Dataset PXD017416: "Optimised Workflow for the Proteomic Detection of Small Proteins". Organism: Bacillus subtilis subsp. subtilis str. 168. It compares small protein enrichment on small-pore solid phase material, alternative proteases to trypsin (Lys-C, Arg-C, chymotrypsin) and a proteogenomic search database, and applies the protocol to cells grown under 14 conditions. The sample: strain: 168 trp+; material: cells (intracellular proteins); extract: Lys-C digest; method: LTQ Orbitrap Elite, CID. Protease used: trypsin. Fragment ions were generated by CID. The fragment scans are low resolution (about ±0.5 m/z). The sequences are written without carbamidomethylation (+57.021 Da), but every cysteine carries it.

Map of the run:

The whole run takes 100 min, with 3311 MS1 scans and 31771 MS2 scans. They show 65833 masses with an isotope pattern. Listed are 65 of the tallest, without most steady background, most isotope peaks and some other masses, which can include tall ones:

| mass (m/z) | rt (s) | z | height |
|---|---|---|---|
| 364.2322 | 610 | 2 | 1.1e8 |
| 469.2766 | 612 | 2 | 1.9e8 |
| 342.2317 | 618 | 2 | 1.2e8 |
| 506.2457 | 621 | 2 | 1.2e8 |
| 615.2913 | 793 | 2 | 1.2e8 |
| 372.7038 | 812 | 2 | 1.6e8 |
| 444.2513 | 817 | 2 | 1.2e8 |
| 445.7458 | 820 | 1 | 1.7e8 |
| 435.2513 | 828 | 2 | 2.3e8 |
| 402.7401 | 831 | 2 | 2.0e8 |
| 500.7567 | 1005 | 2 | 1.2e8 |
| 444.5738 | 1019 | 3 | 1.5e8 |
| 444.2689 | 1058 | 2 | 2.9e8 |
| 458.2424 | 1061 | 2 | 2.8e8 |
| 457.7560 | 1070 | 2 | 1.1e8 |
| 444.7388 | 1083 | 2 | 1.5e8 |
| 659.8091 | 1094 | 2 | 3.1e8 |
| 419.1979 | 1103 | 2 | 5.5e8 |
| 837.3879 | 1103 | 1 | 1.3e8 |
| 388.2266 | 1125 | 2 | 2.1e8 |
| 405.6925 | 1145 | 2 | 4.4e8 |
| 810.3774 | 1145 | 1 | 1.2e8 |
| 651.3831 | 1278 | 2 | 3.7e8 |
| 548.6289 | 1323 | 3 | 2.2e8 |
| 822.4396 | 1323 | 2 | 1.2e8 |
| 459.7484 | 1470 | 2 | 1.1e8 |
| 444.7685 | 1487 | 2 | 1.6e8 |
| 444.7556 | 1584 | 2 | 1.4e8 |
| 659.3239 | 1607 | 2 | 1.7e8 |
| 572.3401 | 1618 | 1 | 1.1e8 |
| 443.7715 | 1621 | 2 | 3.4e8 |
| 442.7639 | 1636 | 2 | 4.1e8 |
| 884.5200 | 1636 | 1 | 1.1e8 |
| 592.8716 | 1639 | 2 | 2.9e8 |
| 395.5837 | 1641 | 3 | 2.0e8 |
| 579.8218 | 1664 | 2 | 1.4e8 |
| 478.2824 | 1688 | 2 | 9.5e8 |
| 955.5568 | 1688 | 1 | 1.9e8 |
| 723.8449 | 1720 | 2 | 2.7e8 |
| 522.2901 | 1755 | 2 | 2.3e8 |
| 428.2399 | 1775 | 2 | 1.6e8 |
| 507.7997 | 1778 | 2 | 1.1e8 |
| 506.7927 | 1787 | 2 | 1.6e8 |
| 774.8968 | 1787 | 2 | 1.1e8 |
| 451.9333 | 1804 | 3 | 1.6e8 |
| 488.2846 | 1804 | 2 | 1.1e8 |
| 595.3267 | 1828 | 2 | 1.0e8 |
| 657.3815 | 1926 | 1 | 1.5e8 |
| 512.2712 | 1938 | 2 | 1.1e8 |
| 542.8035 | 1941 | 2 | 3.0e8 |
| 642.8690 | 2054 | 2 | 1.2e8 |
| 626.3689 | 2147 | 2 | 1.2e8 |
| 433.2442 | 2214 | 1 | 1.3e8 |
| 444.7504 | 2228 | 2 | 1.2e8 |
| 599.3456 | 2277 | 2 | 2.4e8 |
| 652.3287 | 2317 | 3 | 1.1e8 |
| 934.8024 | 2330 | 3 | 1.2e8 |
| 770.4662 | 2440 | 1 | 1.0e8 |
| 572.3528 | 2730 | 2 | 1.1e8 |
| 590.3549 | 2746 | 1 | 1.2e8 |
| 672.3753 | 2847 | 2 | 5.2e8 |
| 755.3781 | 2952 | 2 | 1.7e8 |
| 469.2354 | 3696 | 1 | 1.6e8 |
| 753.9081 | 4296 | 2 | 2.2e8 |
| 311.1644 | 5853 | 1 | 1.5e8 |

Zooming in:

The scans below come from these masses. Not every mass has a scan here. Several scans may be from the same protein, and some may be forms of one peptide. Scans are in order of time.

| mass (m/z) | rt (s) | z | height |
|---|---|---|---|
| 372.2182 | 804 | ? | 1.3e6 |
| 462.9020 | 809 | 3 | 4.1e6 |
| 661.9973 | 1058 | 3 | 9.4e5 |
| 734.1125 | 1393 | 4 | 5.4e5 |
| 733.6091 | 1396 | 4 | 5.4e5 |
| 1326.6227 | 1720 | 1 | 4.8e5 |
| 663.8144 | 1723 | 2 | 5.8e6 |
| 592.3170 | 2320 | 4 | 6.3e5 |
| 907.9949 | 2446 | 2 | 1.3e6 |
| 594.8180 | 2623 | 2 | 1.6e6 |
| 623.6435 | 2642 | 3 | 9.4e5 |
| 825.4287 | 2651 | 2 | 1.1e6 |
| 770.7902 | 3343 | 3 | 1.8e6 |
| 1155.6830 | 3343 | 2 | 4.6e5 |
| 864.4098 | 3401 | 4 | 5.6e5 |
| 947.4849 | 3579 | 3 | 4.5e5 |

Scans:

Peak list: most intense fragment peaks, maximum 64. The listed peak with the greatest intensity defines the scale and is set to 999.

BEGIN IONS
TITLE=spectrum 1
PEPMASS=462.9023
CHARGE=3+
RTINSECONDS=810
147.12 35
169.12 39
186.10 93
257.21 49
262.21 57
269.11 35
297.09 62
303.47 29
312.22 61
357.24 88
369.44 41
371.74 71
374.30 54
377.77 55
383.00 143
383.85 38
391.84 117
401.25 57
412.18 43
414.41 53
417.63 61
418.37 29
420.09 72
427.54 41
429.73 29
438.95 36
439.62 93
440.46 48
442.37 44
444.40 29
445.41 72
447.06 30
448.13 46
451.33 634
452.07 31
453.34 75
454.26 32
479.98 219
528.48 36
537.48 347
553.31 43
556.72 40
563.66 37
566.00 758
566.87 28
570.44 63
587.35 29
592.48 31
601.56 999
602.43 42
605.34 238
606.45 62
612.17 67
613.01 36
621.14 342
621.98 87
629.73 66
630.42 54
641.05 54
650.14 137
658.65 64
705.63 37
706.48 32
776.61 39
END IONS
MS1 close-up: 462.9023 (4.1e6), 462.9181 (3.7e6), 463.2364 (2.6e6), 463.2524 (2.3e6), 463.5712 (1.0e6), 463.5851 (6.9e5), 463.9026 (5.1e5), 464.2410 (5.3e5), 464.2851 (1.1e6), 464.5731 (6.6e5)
Peak assignments: -
Putative IDs: no peptide assigned

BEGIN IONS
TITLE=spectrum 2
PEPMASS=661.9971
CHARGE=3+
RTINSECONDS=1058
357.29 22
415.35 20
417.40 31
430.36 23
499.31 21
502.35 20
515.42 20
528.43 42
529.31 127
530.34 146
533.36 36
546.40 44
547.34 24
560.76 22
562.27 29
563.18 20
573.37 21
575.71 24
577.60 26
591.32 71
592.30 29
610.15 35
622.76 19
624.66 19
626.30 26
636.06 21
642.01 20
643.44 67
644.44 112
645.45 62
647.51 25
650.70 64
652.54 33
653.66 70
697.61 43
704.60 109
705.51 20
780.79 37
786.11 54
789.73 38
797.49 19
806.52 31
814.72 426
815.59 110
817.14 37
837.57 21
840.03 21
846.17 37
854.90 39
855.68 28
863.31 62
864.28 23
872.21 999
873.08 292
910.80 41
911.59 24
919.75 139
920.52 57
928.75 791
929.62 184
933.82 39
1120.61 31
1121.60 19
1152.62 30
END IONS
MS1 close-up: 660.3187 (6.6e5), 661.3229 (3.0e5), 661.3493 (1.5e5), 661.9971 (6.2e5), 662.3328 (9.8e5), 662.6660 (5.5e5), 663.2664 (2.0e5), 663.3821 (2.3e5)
Peak assignments: 357.29: b3, 560.76: y10^2, 591.32: y5, 592.30: y5 isotope, 704.60: y13^2, 786.11: y14^2, 806.52: y7, 814.72: y15^2, 854.90: b16^2, 872.21: y16^2, 919.75: b17^2 or y17-H2O^2, 928.75: y17^2, 1120.61: y10, 1121.60: y10 isotope
Putative IDs:
#1 KIDGYTSVGTRSQPSMEK - 99%

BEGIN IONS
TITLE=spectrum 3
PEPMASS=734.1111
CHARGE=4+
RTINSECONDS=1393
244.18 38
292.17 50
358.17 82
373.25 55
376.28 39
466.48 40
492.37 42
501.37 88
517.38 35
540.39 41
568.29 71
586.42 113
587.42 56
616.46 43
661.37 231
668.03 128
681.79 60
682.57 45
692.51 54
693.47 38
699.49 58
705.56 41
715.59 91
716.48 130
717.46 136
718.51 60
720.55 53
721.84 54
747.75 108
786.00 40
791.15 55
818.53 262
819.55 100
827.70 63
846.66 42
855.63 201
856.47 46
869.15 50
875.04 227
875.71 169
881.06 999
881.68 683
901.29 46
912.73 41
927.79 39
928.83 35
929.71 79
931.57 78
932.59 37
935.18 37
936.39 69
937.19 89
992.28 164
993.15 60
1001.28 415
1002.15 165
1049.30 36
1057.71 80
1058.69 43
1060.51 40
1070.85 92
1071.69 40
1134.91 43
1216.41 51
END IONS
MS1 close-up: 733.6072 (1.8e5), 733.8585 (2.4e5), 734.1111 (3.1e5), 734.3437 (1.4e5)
Peak assignments: 292.17: b2, 373.25: y3, 501.37: y4, 616.46: y5, 668.03: b18^3, 692.51: b6, 717.46: y6, 718.51: y6 isotope, 747.75: y20^3, 818.53: y7, 819.55: y7 isotope, 827.70: b15^2, 875.04: y24-H2O^3, 881.06: y24^3, 931.57: y8, 932.59: y8 isotope, 992.28: b18-H2O^2, 1001.28: b18^2, 1057.71: b19^2, 1060.51: y9, 1216.41: b22^2
Putative IDs:
#1 YKPTSN(deam)GRRGMTTSDFAEITTDKPEK selected as M+2 - 90%

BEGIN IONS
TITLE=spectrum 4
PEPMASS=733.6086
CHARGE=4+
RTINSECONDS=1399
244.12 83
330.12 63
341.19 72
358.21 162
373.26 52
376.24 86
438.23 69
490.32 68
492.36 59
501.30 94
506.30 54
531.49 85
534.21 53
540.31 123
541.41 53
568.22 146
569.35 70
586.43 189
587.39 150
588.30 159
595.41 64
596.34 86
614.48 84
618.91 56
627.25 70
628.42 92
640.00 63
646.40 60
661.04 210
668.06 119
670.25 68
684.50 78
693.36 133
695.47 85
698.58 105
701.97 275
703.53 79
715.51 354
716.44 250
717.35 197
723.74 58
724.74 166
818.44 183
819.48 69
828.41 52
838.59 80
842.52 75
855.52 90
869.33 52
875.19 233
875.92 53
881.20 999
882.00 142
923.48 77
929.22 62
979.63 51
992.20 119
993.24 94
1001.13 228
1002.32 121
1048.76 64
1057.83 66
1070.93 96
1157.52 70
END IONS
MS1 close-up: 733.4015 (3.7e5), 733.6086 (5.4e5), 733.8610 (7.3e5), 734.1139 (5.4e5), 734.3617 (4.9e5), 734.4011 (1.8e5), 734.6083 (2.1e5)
Peak assignments: 373.26: y3, 490.32: b4, 501.30: y4, 531.49: b9^2, 640.00: y11^2, 818.44: y7, 819.48: y7 isotope, 881.20: y24^3, 992.20: b18-H2O^2, 1001.13: b18^2, 1057.83: b19^2
Putative IDs:
#1 YKPTSN(deam)GRRGMTTSDFAEITTDKPEK - 50%

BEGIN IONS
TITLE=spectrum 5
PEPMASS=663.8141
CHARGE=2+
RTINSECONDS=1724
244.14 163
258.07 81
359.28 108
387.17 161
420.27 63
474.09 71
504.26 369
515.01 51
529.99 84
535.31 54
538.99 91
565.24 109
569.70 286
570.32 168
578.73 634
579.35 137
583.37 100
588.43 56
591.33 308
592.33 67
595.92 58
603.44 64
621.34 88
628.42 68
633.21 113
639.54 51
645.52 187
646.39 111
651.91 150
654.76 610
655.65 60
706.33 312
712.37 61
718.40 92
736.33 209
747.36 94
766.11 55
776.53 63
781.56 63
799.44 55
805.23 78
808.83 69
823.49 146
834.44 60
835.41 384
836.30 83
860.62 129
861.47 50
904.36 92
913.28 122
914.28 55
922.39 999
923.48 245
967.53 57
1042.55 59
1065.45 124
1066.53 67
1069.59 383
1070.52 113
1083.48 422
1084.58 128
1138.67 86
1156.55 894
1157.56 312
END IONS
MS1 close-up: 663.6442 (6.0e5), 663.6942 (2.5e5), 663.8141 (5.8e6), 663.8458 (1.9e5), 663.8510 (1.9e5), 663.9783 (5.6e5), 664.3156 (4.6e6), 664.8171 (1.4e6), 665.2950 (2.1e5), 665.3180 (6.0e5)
Peak assignments: 244.14: y2, 258.07: b3, 387.17: b4-H2O, 504.26: y4, 535.31: y9^2, 578.73: y10^2, 591.33: y5, 592.33: y5 isotope, 621.34: b6, 628.42: y11^2, 654.76: precursor-H2O^2, 706.33: y6, 718.40: b7-H2O, 736.33: b7, 805.23: b8-H2O, 823.49: b8, 835.41: y7, 836.30: y7 isotope, 904.36: y8-H2O, 922.39: y8, 923.48: y8 isotope, 1065.45: b10-H2O, 1066.53: b10-H2O isotope, 1069.59: y9, 1070.52: y9 isotope, 1083.48: b10, 1084.58: b10 isotope, 1156.55: y10, 1157.56: y10 isotope
Putative IDs:
#1 AVSFSEDSPYPK - 99%

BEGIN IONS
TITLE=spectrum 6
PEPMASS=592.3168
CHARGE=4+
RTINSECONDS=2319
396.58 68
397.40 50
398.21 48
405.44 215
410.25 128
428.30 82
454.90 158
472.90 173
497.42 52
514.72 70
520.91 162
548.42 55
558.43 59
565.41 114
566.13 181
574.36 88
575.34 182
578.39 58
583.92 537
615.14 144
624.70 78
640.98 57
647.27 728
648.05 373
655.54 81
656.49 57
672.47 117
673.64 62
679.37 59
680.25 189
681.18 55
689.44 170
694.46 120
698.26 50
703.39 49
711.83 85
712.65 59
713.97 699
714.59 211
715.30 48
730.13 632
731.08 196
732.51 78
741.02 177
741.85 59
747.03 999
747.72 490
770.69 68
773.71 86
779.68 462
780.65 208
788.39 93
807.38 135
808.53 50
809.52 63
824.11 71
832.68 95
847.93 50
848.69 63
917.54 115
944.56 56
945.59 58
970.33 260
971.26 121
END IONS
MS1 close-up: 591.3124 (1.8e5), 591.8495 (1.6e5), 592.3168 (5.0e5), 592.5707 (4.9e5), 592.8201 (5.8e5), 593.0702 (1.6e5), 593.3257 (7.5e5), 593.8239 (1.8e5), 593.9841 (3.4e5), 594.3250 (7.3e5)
Peak assignments: 405.44: b7^2, 410.25: b4-H2O or y11^3, 428.30: b4, 454.90: b8^2, 472.90: y8^2, 565.41: y5, 647.27: y17^3, 655.54: b12^2, 672.47: b6, 673.64: b6 isotope, 679.37: y12^2, 680.25: y18^3, 694.46: y6, 711.83: b13^2 or b19^3, 713.97: y19^3, 730.13: y13^2, 747.03: y20^3, 779.68: y14^2, 807.38: y7, 808.53: y7 isotope, 809.52: b7, 847.93: y15^2, 944.56: y8, 970.33: y17^2
Putative IDs:
#1 KVTVPFHVTENGIHIESIMSK - 99%

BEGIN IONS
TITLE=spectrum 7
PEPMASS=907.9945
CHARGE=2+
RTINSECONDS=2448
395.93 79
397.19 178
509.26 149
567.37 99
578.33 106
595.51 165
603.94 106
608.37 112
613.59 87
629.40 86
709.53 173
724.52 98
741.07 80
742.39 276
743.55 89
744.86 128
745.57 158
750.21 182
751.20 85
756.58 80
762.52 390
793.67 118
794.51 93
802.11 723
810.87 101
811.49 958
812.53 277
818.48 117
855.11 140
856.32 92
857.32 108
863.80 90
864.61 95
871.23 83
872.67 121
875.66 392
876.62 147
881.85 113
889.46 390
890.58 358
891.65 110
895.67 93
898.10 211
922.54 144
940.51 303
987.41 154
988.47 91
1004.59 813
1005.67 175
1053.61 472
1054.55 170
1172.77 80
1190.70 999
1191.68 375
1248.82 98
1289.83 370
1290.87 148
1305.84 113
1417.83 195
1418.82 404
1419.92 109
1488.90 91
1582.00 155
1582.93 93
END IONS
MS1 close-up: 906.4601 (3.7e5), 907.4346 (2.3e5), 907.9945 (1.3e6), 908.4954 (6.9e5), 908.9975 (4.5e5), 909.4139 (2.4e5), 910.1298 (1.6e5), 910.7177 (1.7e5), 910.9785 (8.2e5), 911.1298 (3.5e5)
Peak assignments: 397.19: y3, 509.26: b6-NH3, 567.37: y5, 608.37: b7-NH3, 709.53: y13^2, 762.52: b8, 802.11: y15^2, 811.49: y7, 812.53: y7 isotope, 875.66: b9, 876.62: b9 isotope, 922.54: y8-H2O, 940.51: y8, 1004.59: b10, 1005.67: b10 isotope, 1053.61: y9, 1054.55: y9 isotope, 1172.77: y10-H2O, 1190.70: y10, 1191.68: y10 isotope, 1248.82: b12, 1289.83: y11, 1290.87: y11 isotope, 1305.84: b13, 1417.83: y13, 1418.82: b14, 1419.92: b14 isotope, 1488.90: y14, 1582.00: b15, 1582.93: b15 isotope
Putative IDs:
#1 LVNAGAVHLEPFGIYSK - 99%

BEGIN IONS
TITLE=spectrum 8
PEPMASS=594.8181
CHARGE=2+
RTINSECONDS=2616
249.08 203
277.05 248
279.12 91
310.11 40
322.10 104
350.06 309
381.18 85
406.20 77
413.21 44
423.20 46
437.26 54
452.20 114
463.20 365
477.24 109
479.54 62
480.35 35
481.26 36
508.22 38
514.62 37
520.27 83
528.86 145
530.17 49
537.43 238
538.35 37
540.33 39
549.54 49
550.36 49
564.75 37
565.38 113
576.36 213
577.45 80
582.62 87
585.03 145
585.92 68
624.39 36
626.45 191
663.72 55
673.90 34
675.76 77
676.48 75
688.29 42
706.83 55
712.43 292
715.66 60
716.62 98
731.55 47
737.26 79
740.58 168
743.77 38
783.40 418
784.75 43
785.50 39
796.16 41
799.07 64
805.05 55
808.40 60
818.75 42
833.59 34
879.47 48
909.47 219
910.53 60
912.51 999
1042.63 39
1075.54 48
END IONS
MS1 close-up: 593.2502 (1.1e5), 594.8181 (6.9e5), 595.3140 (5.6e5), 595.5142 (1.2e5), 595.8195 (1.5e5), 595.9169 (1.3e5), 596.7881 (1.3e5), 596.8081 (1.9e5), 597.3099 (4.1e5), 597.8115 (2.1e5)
Peak assignments: 249.08: a2, 277.05: b2, 310.11: y2, 381.18: y3, 406.20: b3, 452.20: y4, 477.24: b4, 565.38: y5, 624.39: b5, 712.43: y6, 737.26: b6, 783.40: y7, 808.40: b7, 879.47: b8, 912.51: y8, 1042.63: b9, 1075.54: y9
Putative IDs:
#1 LYEAFLAAYK - 99%

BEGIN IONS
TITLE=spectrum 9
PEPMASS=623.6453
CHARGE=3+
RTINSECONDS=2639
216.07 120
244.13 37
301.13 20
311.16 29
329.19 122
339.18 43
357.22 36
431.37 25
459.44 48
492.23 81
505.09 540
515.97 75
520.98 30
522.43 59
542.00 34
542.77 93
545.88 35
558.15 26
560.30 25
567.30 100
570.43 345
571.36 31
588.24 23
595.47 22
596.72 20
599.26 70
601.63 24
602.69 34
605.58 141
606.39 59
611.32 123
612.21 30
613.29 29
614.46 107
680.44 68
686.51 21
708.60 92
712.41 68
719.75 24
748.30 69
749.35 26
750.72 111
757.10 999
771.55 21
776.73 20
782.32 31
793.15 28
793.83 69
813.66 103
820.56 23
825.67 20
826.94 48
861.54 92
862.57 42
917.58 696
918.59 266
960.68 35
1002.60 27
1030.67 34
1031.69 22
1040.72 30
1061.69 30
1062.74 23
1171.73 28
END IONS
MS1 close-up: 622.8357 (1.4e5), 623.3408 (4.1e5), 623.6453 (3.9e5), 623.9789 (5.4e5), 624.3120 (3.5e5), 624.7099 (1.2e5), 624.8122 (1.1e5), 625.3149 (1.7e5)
Peak assignments: 216.07: a2, 244.13: b2, 329.19: a3, 339.18: b3-H2O, 357.22: b3, 505.09: y13^3, 542.00: y9^2, 542.77: y14^3, 567.30: y5, 570.43: y10^2, 595.47: b10^2, 599.26: b5-H2O, 680.44: y6, 708.60: y12^2, 712.41: b6-H2O, 757.10: y13^2, 813.66: y14^2, 861.54: y15-H2O^2
Putative IDs:
#1 ENLPYLGRDMIN(deam)GTFK - 90%

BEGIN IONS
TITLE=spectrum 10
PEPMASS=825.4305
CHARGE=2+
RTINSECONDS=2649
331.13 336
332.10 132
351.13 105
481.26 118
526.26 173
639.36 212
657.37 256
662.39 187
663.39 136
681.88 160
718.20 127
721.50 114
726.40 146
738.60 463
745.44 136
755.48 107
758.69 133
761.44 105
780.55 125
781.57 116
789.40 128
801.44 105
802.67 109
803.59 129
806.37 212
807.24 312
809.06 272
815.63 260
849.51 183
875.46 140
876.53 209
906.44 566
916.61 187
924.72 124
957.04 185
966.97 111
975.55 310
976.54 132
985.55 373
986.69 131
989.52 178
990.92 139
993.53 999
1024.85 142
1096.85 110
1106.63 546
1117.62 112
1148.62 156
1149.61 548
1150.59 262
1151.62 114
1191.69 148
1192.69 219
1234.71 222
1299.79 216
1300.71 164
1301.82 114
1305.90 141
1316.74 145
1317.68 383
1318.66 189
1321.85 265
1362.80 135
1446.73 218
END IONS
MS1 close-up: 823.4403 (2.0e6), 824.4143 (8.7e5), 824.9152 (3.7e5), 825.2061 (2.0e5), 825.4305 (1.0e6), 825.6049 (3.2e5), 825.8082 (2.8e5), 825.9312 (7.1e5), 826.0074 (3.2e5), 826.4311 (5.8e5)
Peak assignments: 351.13: y3, 526.26: b7-H2O, 639.36: b8-H2O, 657.37: b8, 718.20: y15^2, 721.50: y6, 726.40: b9-H2O, 801.44: b10, 849.51: y8, 906.44: y9, 993.53: y10, 1106.63: y11, 1234.71: y13, 1299.79: b15, 1300.71: b15 isotope, 1321.85: y14, 1446.73: b16
Putative IDs:
#1 SAGLSGAISGGAEQLFGK - 99%

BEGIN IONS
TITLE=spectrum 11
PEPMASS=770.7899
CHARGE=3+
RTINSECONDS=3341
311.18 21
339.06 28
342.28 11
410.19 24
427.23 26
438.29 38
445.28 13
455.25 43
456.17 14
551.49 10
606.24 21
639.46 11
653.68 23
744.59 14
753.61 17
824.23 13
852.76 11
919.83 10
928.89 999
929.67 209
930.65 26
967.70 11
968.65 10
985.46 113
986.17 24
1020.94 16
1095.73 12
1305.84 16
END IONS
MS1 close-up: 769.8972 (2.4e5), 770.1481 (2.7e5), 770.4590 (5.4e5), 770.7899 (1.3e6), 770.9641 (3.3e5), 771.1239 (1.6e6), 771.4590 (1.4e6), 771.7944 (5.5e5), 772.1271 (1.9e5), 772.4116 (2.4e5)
Peak assignments: 342.28: b4, 438.29: b5-NH3, 455.25: b5, 456.17: b5 isotope, 653.68: y12^2, 928.89: y17^2, 985.46: y18^2, 1305.84: y12
Putative IDs:
#1 VGNALPLINIPVGTVVHNIELK - 90%

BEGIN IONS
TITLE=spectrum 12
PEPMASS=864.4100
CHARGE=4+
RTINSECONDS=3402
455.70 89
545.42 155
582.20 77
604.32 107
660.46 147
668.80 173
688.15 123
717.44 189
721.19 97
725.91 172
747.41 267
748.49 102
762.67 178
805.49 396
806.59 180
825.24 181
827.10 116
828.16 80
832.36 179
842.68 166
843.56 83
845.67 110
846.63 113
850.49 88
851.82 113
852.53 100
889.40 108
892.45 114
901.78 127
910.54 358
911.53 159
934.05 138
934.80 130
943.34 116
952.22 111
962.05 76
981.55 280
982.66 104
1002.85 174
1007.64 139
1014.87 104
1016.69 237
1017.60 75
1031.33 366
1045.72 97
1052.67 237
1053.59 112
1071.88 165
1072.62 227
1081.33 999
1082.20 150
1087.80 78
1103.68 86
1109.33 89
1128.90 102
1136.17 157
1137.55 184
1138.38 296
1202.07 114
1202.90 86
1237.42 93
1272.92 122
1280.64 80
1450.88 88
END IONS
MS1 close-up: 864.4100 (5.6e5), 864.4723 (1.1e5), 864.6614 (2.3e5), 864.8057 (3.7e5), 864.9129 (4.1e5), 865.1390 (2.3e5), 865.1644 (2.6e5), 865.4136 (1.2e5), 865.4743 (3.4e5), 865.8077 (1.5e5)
Peak assignments: 545.42: y4, 660.46: y5, 717.44: b6, 725.91: b13^2, 747.41: y6, 748.49: y6 isotope, 827.10: y14^2, 889.40: b8, 892.45: b16-H2O^2 or y7-H2O, 901.78: b16^2, 910.54: y7, 911.53: y7 isotope, 934.05: y16^2, 952.22: b17^2, 962.05: y25^3, 981.55: y8, 982.66: y8 isotope, 1002.85: y17^2, 1016.69: b18^2, 1031.33: y18^2, 1052.67: y9, 1053.59: y9 isotope, 1081.33: b19^2, 1087.80: y19^2, 1137.55: b20^2, 1237.42: b22^2, 1272.92: b23^2, 1280.64: b11
Putative IDs:
#1 EQGVRFGDFDEIGHDVTEELQAAYSDERLK selected as M+1 - 85%
#2 EQGVRFGDFDEIGHDVTEELQ(deam)AAYSDERLK - 10%
The extra dalton could be deamidation or an isotope peak.

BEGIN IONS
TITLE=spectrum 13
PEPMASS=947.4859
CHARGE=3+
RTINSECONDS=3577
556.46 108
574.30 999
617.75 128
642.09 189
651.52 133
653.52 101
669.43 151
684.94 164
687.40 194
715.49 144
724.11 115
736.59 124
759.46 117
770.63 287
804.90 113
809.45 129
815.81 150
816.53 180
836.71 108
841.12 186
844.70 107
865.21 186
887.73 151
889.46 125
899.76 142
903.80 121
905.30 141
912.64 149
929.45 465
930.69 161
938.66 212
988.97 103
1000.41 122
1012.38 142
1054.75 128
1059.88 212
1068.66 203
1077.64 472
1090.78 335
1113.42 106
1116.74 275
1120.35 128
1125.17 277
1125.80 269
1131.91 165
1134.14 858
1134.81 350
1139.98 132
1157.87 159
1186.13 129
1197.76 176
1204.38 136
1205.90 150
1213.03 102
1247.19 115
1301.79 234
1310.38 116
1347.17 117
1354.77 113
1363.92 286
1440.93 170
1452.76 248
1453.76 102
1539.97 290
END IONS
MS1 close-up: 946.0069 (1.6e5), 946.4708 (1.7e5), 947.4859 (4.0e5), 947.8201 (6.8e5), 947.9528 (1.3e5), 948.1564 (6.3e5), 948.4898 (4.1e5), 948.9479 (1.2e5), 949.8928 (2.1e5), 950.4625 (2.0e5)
Peak assignments: 556.46: y5-H2O, 574.30: y5, 651.52: y12^2, 669.43: y6-H2O, 687.40: y6, 770.63: b13^2, 887.73: y8, 1077.64: b19^2, 1090.78: b9, 1134.14: b20^2, 1205.90: b10, 1301.79: y12, 1363.92: y24^2, 1539.97: b13
Putative IDs:
#1 NVLFFSRLLDGNYPDTTSLIPQDSK - 90%

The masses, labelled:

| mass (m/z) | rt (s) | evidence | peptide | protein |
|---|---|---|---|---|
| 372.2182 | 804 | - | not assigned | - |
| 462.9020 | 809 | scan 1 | not assigned | - |
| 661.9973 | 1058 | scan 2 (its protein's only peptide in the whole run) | KIDGYTSVGTRSQPSMEK | yhfQ (rests on one peptide) |
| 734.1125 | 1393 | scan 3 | YKPTSN(deam)GRRGMTTSDFAEITTDKPEK selected as M+2 | rplB |
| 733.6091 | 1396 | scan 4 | YKPTSN(deam)GRRGMTTSDFAEITTDKPEK (uncertain) | rplB, if the peptide is right |
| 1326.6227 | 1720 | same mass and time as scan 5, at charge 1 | AVSFSEDSPYPK | acoA |
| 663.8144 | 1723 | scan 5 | AVSFSEDSPYPK | acoA |
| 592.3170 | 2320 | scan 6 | KVTVPFHVTENGIHIESIMSK | nin |
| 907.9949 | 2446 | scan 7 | LVNAGAVHLEPFGIYSK | metQ |
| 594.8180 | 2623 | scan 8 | LYEAFLAAYK | azoR1 |
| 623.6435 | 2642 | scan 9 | ENLPYLGRDMIN(deam)GTFK | azoR1 |
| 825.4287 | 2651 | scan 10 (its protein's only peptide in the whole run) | SAGLSGAISGGAEQLFGK | secG (rests on one peptide) |
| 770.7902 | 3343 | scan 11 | VGNALPLINIPVGTVVHNIELK | rplB |
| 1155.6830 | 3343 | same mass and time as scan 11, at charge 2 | VGNALPLINIPVGTVVHNIELK | rplB |
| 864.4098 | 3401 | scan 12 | EQGVRFGDFDEIGHDVTEELQAAYSDERLK selected as M+1 | ypgR |
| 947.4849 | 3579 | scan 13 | NVLFFSRLLDGNYPDTTSLIPQDSK | dnaN |

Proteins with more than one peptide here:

- Scans 3 and 11: 2 peptides of Large ribosomal subunit protein uL2 (rplB, P42919). These scans cover residues 6-31 and 126-147 of its 277 residues. Scan 4 may belong here too.
- Scans 8 and 9: 2 peptides of FMN-dependent NADH:quinone oxidoreductase 1 (azoR1, O35022). These scans cover residues 22-31 and 47-62 of its 208 residues.